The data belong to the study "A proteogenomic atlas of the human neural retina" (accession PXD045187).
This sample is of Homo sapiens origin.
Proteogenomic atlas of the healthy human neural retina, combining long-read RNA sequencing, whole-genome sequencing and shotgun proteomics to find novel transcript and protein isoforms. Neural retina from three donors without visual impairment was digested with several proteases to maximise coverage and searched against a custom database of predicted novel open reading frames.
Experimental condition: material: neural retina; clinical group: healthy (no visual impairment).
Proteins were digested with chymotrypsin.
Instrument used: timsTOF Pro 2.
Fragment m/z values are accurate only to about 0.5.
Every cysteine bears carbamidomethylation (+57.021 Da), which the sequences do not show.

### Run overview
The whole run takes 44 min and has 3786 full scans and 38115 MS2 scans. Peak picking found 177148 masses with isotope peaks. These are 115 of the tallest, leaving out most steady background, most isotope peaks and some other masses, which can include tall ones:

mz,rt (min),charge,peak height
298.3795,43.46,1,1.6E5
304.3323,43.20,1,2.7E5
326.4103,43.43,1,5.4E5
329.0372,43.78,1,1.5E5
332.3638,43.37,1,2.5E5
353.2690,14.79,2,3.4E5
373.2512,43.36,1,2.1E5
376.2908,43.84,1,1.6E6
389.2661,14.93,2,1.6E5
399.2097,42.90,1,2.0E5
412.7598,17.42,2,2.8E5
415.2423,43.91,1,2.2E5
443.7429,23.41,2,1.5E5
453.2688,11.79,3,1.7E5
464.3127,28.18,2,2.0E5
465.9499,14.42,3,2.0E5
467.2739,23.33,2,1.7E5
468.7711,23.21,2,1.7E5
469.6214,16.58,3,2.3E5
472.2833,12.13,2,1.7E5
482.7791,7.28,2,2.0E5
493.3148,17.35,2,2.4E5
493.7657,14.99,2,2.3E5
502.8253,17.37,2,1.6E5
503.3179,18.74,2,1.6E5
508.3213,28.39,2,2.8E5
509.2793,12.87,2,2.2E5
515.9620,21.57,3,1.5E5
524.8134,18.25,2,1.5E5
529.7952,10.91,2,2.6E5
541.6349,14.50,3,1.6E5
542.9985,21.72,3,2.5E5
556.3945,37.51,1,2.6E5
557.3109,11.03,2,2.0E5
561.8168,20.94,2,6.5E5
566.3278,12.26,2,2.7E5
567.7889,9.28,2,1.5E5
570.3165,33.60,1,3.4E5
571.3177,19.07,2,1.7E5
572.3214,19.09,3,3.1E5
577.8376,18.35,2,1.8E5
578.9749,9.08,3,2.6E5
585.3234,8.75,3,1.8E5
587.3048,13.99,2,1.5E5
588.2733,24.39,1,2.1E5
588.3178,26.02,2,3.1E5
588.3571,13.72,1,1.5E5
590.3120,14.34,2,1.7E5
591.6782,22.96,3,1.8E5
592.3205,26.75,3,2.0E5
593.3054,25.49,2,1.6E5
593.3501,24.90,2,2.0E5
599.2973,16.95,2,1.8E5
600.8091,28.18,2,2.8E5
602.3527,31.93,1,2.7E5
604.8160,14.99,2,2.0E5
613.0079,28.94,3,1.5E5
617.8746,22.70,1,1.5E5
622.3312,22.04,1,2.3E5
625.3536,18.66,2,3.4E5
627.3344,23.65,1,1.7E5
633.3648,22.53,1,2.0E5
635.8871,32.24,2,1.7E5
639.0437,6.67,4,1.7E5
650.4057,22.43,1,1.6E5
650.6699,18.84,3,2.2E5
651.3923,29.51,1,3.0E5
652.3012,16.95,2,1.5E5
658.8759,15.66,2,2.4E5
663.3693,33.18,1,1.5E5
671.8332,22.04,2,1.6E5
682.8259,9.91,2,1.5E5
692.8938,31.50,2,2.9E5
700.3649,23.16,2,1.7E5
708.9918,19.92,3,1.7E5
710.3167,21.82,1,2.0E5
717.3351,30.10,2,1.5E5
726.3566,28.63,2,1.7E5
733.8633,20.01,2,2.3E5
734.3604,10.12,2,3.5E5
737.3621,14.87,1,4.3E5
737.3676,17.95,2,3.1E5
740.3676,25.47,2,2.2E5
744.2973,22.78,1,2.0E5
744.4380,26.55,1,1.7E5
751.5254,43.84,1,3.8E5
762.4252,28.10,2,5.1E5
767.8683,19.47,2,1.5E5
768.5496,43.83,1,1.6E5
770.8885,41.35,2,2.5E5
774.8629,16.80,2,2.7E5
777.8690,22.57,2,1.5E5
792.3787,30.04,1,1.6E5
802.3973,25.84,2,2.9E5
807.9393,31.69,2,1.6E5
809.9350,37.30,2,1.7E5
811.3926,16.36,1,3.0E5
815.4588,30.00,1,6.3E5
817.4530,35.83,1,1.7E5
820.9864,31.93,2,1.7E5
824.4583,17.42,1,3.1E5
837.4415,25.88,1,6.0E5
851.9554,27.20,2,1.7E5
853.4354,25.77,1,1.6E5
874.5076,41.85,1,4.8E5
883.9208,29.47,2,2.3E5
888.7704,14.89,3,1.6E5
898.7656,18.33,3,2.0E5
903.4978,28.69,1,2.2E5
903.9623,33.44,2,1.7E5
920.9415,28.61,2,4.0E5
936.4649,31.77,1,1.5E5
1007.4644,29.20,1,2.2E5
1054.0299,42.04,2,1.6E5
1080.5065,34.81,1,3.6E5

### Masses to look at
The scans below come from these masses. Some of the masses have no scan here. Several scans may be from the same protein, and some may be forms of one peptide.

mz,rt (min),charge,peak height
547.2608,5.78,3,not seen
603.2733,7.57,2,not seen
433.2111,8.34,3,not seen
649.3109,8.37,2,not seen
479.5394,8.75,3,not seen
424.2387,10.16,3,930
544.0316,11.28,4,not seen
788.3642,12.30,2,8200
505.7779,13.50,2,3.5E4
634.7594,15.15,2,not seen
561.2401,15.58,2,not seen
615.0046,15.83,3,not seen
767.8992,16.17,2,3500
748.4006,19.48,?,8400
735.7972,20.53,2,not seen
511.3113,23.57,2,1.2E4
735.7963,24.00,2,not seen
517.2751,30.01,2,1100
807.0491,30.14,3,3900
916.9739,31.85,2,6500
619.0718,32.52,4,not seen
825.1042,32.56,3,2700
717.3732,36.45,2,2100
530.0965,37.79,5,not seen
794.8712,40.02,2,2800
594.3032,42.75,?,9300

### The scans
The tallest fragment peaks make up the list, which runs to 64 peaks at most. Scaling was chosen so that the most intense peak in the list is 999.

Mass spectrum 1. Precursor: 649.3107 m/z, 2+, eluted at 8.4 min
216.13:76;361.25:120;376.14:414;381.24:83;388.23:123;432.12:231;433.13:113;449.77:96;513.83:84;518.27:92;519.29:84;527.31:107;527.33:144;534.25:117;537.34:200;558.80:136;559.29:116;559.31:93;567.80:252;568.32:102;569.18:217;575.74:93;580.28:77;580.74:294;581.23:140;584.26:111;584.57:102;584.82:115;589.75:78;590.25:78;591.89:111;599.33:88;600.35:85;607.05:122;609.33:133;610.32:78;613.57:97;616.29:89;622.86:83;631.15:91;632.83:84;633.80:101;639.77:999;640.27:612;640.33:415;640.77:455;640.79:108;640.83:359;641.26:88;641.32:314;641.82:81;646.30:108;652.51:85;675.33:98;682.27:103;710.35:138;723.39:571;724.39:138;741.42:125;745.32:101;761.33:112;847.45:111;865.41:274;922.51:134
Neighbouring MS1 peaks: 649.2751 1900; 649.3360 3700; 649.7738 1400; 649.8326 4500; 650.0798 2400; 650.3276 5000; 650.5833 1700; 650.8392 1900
Call: EDMAKADKARY [firm]
Annotation: 537.34: y4; 652.51: y5; 723.39: y6; 922.51: y8; 527.33: y9^2; 584.82: y10^2; 376.14: b3; 646.30: b6; 761.33: b7; 640.27: precursor-H2O^2; 724.39: y6 13C

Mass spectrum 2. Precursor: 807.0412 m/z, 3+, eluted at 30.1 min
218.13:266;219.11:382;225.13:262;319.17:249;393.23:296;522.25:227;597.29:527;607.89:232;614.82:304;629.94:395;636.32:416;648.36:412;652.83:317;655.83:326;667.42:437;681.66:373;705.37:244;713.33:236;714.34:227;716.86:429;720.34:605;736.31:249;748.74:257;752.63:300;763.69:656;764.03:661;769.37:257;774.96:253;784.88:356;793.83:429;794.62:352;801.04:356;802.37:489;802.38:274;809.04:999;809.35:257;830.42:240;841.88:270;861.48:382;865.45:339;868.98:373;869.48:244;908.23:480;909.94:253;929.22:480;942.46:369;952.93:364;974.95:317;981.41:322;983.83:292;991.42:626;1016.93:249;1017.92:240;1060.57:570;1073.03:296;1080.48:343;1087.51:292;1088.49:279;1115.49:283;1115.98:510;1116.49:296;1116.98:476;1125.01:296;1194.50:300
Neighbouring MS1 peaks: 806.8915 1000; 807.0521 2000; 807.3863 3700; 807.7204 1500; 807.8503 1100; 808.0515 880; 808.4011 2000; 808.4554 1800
Call: no confident match

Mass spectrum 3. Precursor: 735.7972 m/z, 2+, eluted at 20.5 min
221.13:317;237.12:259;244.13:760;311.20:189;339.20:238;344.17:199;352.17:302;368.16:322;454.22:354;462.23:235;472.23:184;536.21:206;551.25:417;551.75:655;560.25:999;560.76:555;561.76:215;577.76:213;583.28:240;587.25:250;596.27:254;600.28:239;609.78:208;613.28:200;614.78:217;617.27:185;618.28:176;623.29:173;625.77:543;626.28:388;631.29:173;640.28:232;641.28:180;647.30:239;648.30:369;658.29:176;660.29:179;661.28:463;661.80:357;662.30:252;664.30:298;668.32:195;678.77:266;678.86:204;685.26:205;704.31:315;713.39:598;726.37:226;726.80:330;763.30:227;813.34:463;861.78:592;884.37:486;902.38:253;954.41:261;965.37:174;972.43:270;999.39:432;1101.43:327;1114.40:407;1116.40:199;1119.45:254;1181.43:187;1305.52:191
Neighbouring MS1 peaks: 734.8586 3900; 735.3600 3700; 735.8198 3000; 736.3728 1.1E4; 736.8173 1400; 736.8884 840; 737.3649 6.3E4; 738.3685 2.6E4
Call: ENIDDAKDAM(+15.99)MAM [firm]
Annotation: 221.13: y2; 352.17: y3; 685.26: y6; 813.34: y7; 884.37: y8; 999.39: y9; 1114.40: y10; 244.13: b2; 472.23: b4; 587.25: b5; 658.29: b6; 972.43: b9; 1119.45: b10; 560.25: b10^2; 625.77: b11^2; 661.28: b12^2; 339.20: b3-H2O; 454.22: b4-H2O; 640.28: b6-H2O; 954.41: b9-H2O; 1101.43: b10-H2O; 726.80: precursor-H2O^2

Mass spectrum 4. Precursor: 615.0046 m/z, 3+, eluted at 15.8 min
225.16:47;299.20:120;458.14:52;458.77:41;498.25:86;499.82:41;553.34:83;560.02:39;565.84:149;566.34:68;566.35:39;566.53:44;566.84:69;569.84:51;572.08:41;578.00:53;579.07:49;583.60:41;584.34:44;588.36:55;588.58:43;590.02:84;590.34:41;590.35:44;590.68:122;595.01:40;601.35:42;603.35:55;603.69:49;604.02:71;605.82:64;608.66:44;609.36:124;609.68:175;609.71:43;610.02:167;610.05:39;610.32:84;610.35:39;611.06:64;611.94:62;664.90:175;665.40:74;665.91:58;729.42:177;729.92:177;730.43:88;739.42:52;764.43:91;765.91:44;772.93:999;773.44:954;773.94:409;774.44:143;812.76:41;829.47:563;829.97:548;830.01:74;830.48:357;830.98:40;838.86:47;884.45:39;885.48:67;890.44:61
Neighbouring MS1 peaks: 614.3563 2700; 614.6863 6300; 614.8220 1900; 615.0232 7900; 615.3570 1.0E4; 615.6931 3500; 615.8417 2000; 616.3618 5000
Call: GQISEVVVVKDRETQR [good]
Annotation: 565.84: y9^2; 664.90: y11^2; 729.42: y12^2; 772.93: y13^2; 829.47: y14^2; 553.34: y14^3; 299.20: b3; 578.00: b11^2; 498.25: b5-NH3; 609.36: precursor-H2O^3

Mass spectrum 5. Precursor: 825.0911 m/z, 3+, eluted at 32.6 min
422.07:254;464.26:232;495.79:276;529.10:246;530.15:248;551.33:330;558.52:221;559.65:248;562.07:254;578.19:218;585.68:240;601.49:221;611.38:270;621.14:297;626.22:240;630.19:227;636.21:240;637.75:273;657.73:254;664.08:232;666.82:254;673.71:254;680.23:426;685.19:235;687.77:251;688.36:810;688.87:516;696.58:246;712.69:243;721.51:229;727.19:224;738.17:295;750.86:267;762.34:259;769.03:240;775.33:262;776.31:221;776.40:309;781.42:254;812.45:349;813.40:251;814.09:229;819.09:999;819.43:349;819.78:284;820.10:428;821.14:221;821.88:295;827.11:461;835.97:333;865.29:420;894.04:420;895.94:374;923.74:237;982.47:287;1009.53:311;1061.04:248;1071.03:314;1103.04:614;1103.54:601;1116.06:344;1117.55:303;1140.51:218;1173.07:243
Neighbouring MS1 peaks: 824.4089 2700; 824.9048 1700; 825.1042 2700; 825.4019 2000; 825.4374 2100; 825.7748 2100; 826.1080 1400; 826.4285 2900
Call: KNVDLLSDMVQEHDEPILKHL [good]
Annotation: 551.33: y9^2; 680.23: y11^2; 895.94: y15^2; 1116.06: y19^2; 1173.07: y20^2; 558.52: b10^2; 982.47: b17^2; 1103.04: b19^2; 819.09: precursor-H2O^3

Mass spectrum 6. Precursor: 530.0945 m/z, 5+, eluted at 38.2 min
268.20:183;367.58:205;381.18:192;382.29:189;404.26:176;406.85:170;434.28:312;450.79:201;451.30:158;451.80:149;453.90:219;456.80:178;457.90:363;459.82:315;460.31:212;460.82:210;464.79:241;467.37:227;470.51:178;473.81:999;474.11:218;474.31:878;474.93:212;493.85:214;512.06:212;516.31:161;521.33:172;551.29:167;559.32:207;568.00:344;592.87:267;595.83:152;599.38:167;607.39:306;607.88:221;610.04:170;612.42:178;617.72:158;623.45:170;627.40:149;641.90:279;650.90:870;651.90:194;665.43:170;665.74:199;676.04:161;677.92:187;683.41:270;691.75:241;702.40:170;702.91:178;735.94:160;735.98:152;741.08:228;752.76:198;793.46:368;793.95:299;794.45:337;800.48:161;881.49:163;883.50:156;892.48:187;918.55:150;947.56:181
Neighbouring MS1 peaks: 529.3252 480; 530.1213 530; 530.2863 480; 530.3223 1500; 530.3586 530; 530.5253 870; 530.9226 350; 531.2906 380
Call: RPKIKGEHPGLSIGDVAKKLGEMW [good]
Annotation: 568.00: y16^3; 623.45: b5; 473.81: b8^2; 607.39: b11^2; 650.90: b12^2; 434.28: b12^3; 735.94: b14^2; 793.46: b15^2

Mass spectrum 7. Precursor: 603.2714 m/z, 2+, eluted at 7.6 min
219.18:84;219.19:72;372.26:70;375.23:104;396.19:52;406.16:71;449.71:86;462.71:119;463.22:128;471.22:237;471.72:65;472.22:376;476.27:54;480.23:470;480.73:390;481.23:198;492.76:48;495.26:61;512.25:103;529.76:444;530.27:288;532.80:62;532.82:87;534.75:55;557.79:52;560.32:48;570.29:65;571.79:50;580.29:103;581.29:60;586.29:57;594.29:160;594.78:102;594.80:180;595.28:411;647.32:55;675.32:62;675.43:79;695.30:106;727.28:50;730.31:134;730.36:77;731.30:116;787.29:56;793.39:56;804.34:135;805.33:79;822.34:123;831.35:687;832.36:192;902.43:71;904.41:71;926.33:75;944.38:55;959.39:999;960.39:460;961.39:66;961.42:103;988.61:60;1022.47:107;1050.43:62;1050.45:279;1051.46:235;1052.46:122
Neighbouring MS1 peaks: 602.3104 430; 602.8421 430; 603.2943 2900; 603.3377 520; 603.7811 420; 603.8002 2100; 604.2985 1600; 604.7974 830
Call: FVQTCREEH [firm]
Annotation: 570.29: y4; 730.31: y5; 831.35: y6; 959.39: y7; 480.23: y7^2; 529.76: y8^2; 375.23: b3; 476.27: b4; 1050.45: b8; 396.19: y3-H2O; 904.41: b7-NH3; 219.18: a2; 1022.47: a8; 594.29: precursor-H2O^2; 832.36: y6 13C; 960.39: y7 13C; 1051.46: b8 13C

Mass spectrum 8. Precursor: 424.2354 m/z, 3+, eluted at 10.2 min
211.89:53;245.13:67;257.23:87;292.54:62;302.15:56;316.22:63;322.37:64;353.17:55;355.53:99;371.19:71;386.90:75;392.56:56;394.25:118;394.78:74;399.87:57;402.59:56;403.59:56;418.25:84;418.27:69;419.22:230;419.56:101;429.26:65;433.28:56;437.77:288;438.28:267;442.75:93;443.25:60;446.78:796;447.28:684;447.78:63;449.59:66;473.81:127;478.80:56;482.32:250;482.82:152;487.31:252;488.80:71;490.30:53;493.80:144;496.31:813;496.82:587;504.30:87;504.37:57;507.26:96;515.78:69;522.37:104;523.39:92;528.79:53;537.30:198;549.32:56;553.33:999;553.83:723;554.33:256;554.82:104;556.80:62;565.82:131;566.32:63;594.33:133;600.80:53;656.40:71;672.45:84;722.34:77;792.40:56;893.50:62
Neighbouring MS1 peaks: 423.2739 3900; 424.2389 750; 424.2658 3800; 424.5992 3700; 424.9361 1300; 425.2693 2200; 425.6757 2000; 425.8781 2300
Call: KKKHPDASVNF [firm]
Annotation: 537.30: y5; 257.23: b2; 522.37: b4; 446.78: b8^2; 496.31: b9^2; 553.33: b10^2; 504.30: b4-H2O; 394.25: b7-H2O^2; 437.77: b8-H2O^2; 487.31: b9-H2O^2; 418.25: precursor-H2O^3

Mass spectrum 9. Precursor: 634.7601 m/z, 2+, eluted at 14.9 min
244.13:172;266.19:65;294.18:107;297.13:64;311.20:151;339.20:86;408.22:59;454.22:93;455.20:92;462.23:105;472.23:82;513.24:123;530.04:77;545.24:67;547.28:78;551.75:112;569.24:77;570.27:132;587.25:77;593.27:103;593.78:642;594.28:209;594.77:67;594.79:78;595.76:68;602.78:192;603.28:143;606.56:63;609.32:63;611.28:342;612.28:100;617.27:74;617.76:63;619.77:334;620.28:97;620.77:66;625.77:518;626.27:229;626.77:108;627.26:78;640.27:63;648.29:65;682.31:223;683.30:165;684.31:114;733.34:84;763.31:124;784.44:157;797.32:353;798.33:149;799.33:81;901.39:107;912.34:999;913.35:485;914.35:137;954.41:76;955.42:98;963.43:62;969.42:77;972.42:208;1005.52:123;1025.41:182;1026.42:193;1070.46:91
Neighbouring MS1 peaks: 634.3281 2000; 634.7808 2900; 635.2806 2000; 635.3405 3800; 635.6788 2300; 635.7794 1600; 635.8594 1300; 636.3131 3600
Against scan 3, this peptide measures about 202.07 Da lighter. Shared peaks include scan 3's b2, b4, b5 and b9. Moved by the same mass: that scan's y7 to 611.28 (y5 here), y8 to 682.31 (y6 here), y9 to 797.32 (y7 here), y10 to 912.34 (y8 here).
Call: ENIDDAKDAM(+15.99)M [fair] or ENIDDAKDAMM(+15.99) [speculative]
These differ only in where the modification sits.
Annotation for the leading candidate: 297.13: y2; 611.28: y5; 682.31: y6; 797.32: y7; 912.34: y8; 1025.41: y9; 513.24: y9^2; 244.13: b2; 472.23: b4; 587.25: b5; 901.39: b8; 972.42: b9; 593.27: y5-H2O; 594.28: y5-NH3; 339.20: b3-H2O; 454.22: b4-H2O; 569.24: b5-H2O; 640.27: b6-H2O; 954.41: b9-H2O; 955.42: b9-NH3; 570.27: y10^2 or b5-NH3; 625.77: precursor-H2O^2; 612.28: y5 13C; 798.33: y7 13C; 913.35: y8 13C

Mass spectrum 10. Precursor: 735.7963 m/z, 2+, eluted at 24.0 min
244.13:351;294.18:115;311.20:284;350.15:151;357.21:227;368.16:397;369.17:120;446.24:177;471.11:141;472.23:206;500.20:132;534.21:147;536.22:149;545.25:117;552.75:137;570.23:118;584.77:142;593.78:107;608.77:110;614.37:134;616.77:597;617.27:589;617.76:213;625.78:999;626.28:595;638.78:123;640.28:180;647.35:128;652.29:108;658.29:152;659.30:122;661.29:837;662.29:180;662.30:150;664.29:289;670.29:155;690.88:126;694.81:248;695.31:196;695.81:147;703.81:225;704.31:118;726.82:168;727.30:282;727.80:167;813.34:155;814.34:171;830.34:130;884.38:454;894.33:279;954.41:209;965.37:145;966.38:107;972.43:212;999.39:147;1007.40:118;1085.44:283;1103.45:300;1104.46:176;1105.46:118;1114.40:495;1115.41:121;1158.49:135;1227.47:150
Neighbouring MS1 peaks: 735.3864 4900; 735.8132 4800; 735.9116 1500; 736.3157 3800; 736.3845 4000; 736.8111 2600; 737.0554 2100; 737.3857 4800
The same precursor as scan 3, but 3 min later. A modification may sit on another residue here, which would move the fragments between the two sites. The peaks in common include scan 3's b6, b9, b11^2, b12^2, y7, y8, y9 and y10.
Call: ENIDDAKDAMM(+15.99)AM [firm]
Annotation: 368.16: y3; 813.34: y7; 884.38: y8; 999.39: y9; 500.20: y9^2; 1114.40: y10; 1227.47: y11; 614.37: y11^2; 244.13: b2; 357.21: b3; 472.23: b4; 658.29: b6; 972.43: b9; 1103.45: b10; 625.78: b11^2; 661.29: b12^2; 350.15: y3-H2O; 640.28: b6-H2O; 954.41: b9-H2O; 1085.44: b10-H2O; 570.23: y5 or b5-NH3; 726.82: precursor-H2O^2; 369.17: y3 13C; 1104.46: b10 13C; 1115.41: y10 13C

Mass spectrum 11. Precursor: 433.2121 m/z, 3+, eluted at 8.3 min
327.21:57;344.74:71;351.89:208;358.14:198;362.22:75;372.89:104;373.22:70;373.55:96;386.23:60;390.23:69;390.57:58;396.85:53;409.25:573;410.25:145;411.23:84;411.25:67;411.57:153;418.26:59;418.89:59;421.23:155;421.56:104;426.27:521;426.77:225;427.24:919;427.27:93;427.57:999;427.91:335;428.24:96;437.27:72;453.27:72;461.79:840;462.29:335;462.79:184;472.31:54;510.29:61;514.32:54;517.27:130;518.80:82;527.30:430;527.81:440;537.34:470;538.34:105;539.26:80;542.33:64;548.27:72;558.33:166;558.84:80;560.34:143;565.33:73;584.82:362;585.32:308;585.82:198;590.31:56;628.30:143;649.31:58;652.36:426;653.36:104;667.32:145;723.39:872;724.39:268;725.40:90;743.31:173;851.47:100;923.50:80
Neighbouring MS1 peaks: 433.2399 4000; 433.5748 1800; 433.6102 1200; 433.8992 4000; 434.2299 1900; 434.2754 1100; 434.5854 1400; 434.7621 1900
Same neutral mass as scan 1, at another charge and at about the same time. Recurring here: scan 1's y4, y5, y6, y9^2 and y10^2.
Call: EDMAKADKARY [firm]
Annotation: 409.25: y3; 537.34: y4; 652.36: y5; 723.39: y6; 362.22: y6^2; 851.47: y7; 426.27: y7^2; 461.79: y8^2; 527.30: y9^2; 584.82: y10^2; 558.84: b10^2; 358.14: b3-H2O; 628.30: b6-H2O; 743.31: b7-H2O; 427.57: precursor-H2O^3; 410.25: y3 13C; 538.34: y4 13C; 653.36: y5 13C; 724.39: y6 13C

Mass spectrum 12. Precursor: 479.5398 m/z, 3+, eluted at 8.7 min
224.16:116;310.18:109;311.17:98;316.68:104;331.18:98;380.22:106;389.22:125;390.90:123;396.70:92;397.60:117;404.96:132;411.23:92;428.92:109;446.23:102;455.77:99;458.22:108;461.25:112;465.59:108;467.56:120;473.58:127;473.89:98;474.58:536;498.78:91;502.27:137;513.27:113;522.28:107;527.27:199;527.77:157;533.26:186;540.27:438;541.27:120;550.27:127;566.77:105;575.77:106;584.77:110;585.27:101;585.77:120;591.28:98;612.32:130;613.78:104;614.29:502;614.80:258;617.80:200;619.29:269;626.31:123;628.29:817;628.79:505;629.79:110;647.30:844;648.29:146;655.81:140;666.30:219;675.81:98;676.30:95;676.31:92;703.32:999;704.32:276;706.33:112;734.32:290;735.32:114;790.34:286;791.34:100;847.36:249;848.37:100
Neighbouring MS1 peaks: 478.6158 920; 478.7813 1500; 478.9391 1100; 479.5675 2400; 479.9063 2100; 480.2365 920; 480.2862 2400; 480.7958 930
Call: SDRSSGGSYRDSY [firm]
Annotation: 540.27: y4; 703.32: y5; 790.34: y6; 847.36: y7; 617.80: y11^2; 446.23: b4; 533.26: b5; 647.30: b7; 734.32: b8; 527.27: b10^2; 584.77: b11^2; 628.29: b12^2; 522.28: y4-H2O; 331.18: a3; 541.27: y4 13C; 648.29: b7 13C; 704.32: y5 13C; 735.32: b8 13C; 791.34: y6 13C; 848.37: y7 13C

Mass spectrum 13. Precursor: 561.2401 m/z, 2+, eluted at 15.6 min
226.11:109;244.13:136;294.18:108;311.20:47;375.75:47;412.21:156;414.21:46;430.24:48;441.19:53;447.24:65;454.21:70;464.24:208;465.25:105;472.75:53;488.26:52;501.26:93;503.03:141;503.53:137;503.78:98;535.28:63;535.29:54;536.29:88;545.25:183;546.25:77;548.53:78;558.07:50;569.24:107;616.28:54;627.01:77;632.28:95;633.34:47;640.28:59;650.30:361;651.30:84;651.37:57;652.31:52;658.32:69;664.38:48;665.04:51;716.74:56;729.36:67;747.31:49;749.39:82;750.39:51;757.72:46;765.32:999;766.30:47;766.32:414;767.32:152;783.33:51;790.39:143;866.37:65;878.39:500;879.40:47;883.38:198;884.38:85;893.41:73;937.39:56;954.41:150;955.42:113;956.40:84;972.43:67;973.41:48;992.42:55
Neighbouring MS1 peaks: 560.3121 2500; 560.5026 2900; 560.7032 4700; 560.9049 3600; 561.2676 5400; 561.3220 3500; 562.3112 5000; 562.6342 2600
Relative to scan 10, this peptide measures about 349.11 Da lighter. Shared peaks include that scan's b2, b6 and b9. Shifted by that mass: scan 10's y7 to 464.24 (y4 here), y8 to 535.28 (y5 here), y9 to 650.30 (y6 here), y10 to 765.32 (y7 here), y11 to 878.39 (y8 here).
Call: ENIDDAKDAM [firm]
Annotation: 464.24: y4; 535.28: y5; 650.30: y6; 765.32: y7; 878.39: y8; 992.42: y9; 244.13: b2; 658.32: b6; 972.43: b9; 447.24: y4-NH3; 632.28: y6-H2O; 747.31: y7-H2O; 226.11: b2-H2O; 454.21: b4-H2O; 569.24: b5-H2O; 640.28: b6-H2O; 883.38: b8-H2O; 954.41: b9-H2O; 651.30: y6 13C; 766.30: y7 13C; 879.40: y8 13C; 973.41: b9 13C

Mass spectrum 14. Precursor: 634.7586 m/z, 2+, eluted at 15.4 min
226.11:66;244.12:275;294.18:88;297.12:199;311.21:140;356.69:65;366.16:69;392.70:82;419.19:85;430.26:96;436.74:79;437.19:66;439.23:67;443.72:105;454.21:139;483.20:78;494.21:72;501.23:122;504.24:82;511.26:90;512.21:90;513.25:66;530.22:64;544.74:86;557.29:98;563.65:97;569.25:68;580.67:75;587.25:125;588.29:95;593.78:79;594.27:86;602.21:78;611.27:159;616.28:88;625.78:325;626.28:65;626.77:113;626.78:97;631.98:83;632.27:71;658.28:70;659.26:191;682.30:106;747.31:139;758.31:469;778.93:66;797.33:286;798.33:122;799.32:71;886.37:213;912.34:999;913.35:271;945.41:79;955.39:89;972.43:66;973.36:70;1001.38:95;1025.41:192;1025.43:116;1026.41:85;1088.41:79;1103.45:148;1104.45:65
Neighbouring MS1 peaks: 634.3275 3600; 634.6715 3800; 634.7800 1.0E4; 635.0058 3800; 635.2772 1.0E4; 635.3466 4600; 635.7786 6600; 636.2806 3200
Compared with scan 10, this peptide measures about 202.08 Da lighter. The peaks in common include scan 10's b2, b6, b9 and b10. Shifted by that mass: scan 10's y7 to 611.27 (y5 here), y8 to 682.30 (y6 here), y9 to 797.33 (y7 here), y10 to 912.34 (y8 here), y11 to 1025.41 (y9 here).
Call: ENIDDAKDAMM(+15.99) [good] or ENIDDAKDAM(+15.99)M [speculative]
These differ only in where the modification sits.
Annotation for the leading candidate: 297.12: y2; 483.20: y4; 611.27: y5; 682.30: y6; 797.33: y7; 912.34: y8; 1025.41: y9; 244.12: b2; 587.25: b5; 658.28: b6; 972.43: b9; 1103.45: b10; 594.27: y5-NH3; 226.11: b2-H2O; 454.21: b4-H2O; 569.25: b5-H2O; 955.39: b9-NH3; 625.78: precursor-H2O^2; 798.33: y7 13C; 913.35: y8 13C; 1104.45: b10 13C

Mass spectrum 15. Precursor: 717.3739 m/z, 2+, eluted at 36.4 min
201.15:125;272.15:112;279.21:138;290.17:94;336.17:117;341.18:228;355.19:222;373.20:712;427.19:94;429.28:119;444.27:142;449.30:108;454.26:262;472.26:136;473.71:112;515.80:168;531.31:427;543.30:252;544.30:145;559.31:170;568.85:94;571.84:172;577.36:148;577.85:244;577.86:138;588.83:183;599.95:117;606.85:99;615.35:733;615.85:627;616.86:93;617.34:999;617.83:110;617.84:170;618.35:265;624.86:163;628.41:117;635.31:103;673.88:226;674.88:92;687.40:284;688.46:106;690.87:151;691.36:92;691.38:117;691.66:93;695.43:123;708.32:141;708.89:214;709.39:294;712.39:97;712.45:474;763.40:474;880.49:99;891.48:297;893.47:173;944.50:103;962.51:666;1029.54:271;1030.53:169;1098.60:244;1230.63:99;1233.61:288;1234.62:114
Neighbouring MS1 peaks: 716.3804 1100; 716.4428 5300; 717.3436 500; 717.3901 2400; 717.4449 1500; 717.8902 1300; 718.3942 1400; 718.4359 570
Call: SIGDVAKKLGEMW [firm]
Annotation: 336.17: y2; 635.31: y5; 763.40: y6; 891.48: y7; 962.51: y8; 531.31: y9^2; 588.83: y10^2; 1233.61: y11; 617.34: y11^2; 673.88: y12^2; 201.15: b2; 373.20: b4; 472.26: b5; 543.30: b6; 1098.60: b11; 615.35: b12^2; 944.50: y8-H2O; 355.19: b4-H2O; 454.26: b5-H2O; 444.27: a5; 708.32: precursor-H2O^2; 1234.62: y11 13C

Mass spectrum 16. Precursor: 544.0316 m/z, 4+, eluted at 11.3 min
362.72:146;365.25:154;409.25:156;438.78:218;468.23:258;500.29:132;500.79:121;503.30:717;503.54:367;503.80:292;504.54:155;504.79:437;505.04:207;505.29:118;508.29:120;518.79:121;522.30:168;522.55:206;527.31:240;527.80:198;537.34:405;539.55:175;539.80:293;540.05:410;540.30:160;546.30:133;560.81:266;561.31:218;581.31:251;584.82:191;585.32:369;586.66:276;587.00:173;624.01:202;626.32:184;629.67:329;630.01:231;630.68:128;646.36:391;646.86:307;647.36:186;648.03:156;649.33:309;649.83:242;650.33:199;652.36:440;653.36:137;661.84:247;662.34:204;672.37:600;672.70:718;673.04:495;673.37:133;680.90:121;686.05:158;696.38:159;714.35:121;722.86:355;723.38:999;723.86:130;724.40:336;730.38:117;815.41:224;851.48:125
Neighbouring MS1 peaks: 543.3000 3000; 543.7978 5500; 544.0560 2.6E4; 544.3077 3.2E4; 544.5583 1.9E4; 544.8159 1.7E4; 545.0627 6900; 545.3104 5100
Relative to scan 11, this peptide measures about 875.48 Da heavier. Shared peaks include that scan's y3, y4, y5, y6, y7 and y10^2.
Call: SAKEKGKFEDMAKADKARY [firm]
Annotation: 409.25: y3; 537.34: y4; 652.36: y5; 723.38: y6; 851.48: y7; 584.82: y10^2; 649.33: y11^2; 722.86: y12^2; 815.41: y14^2; 672.70: y17^3; 503.30: b9^2; 560.81: b10^2; 626.32: b11^2; 661.84: b12^2; 527.31: y9^2 or b5-NH3; 653.36: y5 13C

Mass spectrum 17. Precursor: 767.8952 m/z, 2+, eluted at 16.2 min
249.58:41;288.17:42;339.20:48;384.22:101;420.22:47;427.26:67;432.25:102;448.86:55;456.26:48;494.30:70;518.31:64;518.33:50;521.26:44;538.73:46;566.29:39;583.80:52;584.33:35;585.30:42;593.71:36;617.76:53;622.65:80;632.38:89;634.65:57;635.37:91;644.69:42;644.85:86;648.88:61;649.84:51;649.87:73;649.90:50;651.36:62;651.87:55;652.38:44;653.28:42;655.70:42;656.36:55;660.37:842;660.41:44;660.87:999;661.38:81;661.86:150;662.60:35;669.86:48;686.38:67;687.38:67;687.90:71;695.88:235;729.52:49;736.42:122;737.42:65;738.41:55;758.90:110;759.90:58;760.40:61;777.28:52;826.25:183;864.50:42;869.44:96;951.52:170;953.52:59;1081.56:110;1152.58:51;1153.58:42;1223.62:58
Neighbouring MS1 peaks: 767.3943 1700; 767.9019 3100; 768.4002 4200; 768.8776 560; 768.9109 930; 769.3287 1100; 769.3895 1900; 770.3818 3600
Call: SGAPAAESKEIVRGY [firm]
Annotation: 494.30: y4; 736.42: y6; 864.50: y7; 951.52: y8; 660.37: y12^2; 695.88: y13^2; 384.22: b5; 584.33: b7; 566.29: b7-H2O; 427.26: a6; 758.90: precursor-H2O^2; 737.42: y6 13C

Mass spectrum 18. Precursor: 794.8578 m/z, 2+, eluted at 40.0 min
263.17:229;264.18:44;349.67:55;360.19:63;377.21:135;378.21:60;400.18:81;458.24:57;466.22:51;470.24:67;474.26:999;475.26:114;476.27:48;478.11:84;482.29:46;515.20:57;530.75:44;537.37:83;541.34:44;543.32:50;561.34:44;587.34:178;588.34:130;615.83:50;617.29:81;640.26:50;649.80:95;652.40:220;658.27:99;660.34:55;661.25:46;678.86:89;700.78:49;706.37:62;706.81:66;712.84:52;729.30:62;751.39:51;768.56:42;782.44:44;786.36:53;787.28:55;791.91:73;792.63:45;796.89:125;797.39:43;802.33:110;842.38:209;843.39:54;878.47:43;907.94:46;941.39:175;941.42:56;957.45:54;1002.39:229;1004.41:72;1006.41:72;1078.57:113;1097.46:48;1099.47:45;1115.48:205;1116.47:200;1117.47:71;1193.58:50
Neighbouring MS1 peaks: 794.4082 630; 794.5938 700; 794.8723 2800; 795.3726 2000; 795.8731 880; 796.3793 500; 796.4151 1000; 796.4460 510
Call: ICPQDGMEAIPNPF [good]
Annotation: 263.17: y2; 377.21: y3; 474.26: y4; 587.34: y5; 658.27: y6; 802.33: b7; 1002.39: b9; 1115.48: b10; 360.19: y3-NH3; 640.26: y6-H2O; 957.45: y9-H2O; 482.29: b4-NH3; 1097.46: b10-H2O; 475.26: y4 13C

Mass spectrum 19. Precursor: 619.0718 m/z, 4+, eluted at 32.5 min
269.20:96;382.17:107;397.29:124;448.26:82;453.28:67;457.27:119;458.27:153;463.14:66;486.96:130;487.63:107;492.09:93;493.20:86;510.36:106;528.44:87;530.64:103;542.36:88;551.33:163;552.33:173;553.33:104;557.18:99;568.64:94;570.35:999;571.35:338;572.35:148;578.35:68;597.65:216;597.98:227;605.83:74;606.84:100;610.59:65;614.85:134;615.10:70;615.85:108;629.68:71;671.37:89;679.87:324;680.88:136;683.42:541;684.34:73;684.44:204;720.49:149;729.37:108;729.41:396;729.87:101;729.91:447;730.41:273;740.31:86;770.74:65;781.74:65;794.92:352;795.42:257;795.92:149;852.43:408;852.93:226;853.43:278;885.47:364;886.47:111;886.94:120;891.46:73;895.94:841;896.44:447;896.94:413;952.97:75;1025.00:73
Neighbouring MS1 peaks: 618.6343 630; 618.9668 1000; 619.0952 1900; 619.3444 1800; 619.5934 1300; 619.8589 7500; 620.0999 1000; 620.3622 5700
The same neutral mass as scan 5, in a different charge state and at about the same time. Recurring here: that scan's y9^2, y11^2 and y15^2.
Call: KNVDLLSDMVQEHDEPILKHL [firm]
Annotation: 269.20: y2; 397.29: y3; 510.36: y4; 720.49: y6; 551.33: y9^2; 679.87: y11^2; 729.41: y12^2; 794.92: y13^2; 530.64: y13^3; 852.43: y14^2; 895.94: y15^2; 597.98: y15^3; 952.97: y16^2; 457.27: b4; 570.35: b5; 683.42: b6; 885.47: b8; 552.33: b5-H2O; 614.85: precursor-H2O^4; 571.35: b5 13C; 684.34: b6 13C; 886.47: b8 13C

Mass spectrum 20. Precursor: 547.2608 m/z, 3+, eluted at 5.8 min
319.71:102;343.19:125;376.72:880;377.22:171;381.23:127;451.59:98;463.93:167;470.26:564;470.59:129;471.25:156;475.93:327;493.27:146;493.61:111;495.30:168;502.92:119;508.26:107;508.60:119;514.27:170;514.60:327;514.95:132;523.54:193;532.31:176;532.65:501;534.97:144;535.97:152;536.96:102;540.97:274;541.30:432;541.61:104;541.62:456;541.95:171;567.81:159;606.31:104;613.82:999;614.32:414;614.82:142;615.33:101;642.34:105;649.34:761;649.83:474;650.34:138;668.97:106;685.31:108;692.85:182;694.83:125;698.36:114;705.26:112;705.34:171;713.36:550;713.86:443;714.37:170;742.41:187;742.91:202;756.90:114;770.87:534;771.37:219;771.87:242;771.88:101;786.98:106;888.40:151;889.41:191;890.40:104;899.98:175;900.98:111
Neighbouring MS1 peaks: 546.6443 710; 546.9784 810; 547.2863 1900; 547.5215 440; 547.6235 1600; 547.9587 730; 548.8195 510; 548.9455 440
Call: VDQAGKSSDNRSRGY [firm]
Annotation: 376.72: y6^2; 613.82: y11^2; 649.34: y12^2; 713.36: y13^2; 475.93: y13^3; 770.87: y14^2; 514.60: y14^3; 343.19: b3; 888.40: b9; 541.62: precursor-H2O^3

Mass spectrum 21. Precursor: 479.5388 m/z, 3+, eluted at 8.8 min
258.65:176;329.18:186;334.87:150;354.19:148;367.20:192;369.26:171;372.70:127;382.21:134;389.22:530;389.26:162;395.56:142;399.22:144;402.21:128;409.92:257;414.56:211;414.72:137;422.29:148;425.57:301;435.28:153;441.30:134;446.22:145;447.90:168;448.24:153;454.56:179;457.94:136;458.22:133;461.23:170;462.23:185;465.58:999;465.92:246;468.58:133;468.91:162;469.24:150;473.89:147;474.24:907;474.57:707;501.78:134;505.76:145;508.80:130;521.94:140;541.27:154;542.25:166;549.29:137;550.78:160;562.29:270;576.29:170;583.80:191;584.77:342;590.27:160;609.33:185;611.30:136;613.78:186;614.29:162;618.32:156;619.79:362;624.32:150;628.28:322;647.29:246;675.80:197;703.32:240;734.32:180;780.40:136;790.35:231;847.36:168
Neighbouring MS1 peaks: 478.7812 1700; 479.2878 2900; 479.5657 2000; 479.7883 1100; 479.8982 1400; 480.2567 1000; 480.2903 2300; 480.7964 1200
Same precursor as scan 12 and at about the same time. Recurring here: that scan's b4, b7, b8, b11^2, b12^2, y5, y6 and y7.
Call: SDRSSGGSYRDSY [firm]
Annotation: 703.32: y5; 790.35: y6; 847.36: y7; 446.22: b4; 590.27: b6; 647.29: b7; 734.32: b8; 584.77: b11^2; 628.28: b12^2

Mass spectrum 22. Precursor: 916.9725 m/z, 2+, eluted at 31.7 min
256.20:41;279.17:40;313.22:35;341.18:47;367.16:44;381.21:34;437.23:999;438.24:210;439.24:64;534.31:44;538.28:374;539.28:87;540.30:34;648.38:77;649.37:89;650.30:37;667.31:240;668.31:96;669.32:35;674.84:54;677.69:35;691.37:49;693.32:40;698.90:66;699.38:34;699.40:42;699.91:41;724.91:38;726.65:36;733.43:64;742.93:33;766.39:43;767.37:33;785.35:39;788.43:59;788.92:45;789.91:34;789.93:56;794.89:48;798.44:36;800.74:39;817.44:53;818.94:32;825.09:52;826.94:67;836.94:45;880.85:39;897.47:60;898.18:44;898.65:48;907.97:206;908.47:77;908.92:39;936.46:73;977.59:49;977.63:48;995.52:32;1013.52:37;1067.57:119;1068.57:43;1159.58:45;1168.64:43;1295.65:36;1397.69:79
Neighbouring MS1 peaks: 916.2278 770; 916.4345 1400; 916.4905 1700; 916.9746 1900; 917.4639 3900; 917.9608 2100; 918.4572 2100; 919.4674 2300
Call: AALQERLDGLVETPTGY [firm]
Annotation: 437.23: y4; 538.28: y5; 667.31: y6; 766.39: y7; 256.20: b3; 897.47: b8; 1067.57: b10; 1295.65: b12; 649.37: y6-H2O; 367.16: b4-NH3; 907.97: precursor-H2O^2; 438.24: y4 13C; 539.28: y5 13C; 668.31: y6 13C; 1068.57: b10 13C

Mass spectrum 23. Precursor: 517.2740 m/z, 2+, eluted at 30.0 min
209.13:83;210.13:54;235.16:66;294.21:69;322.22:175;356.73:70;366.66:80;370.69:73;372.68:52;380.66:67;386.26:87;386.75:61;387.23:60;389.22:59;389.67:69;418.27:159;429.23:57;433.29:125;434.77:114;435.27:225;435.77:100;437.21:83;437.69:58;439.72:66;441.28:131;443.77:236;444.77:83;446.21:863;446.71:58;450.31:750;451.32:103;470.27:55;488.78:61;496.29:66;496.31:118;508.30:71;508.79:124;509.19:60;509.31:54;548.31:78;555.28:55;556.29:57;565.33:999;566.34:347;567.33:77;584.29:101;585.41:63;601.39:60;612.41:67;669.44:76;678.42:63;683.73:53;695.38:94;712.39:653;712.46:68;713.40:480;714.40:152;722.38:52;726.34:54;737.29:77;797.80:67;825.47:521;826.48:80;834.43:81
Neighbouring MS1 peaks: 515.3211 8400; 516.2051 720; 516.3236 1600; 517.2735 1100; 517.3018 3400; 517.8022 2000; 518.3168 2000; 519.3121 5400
Call: (-17.03)-QPLFDKRF [firm]
Annotation: 450.31: y3; 565.33: y4; 712.39: y5; 825.47: y6; 209.13: b2; 584.29: b5; 434.77: b7^2; 433.29: y3-NH3; 548.31: y4-NH3; 294.21: a3; 441.28: a4; 556.29: a5; 322.22: y2 or b3; 695.38: b6-NH3 or y5-NH3; 451.32: y3 13C; 566.34: y4 13C; 826.48: y6 13C

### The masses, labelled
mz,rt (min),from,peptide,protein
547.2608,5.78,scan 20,VDQAGKSSDNRSRGY,CIRBP
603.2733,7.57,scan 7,FVQTCREEH,HMGB1 (or a close relative)
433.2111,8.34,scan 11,EDMAKADKARY,HMGB1
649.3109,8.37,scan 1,EDMAKADKARY,HMGB1
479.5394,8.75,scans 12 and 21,SDRSSGGSYRDSY,CIRBP
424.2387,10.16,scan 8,KKKHPDASVNF,HMGB1
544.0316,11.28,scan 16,SAKEKGKFEDMAKADKARY,HMGB1
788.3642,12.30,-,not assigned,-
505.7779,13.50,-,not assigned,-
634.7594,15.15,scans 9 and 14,ENIDDAKDAMM(+15.99) (site uncertain),CIRBP
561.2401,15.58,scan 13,ENIDDAKDAM,CIRBP
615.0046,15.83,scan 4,GQISEVVVVKDRETQR,CIRBP
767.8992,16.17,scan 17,SGAPAAESKEIVRGY,PHPT1
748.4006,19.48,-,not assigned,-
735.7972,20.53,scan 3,ENIDDAKDAM(+15.99)MAM,CIRBP
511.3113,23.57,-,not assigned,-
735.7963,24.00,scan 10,ENIDDAKDAMM(+15.99)AM,CIRBP
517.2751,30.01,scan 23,(-17.03)-QPLFDKRF,NAP1L1
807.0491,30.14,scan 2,not assigned,-
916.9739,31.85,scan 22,AALQERLDGLVETPTGY,NAP1L1
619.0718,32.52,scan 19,KNVDLLSDMVQEHDEPILKHL,NAP1L1
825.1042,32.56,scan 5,KNVDLLSDMVQEHDEPILKHL,NAP1L1
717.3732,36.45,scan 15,SIGDVAKKLGEMW,HMGB1 (or a close relative)
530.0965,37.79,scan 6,RPKIKGEHPGLSIGDVAKKLGEMW,HMGB1
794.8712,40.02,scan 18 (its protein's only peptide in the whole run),ICPQDGMEAIPNPF,LSM7 (rests on one peptide)
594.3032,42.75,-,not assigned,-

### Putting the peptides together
- Scans 1, 6, 7, 8, 11, 15 and 16: 6 peptides of High mobility group protein B1 (HMGB1, P09429). These scans cover residues 19-38, 53-71 and 110-133 of its 215 residues. 2 of the peptides could also come from a close relative.
- Scans 3, 4, 9, 10, 12, 13, 14, 20 and 21: 6 peptides of Cold-inducible RNA-binding protein (CIRBP, Q14011). These scans cover residues 30-45, 55-67, 79-93 and 152-164 of its 172 residues.
- Scans 5, 19, 22 and 23: 3 peptides of Nucleosome assembly protein 1-like 1 (NAP1L1, P55209). These scans cover residues 50-66, 111-118 and 176-196 of its 391 residues.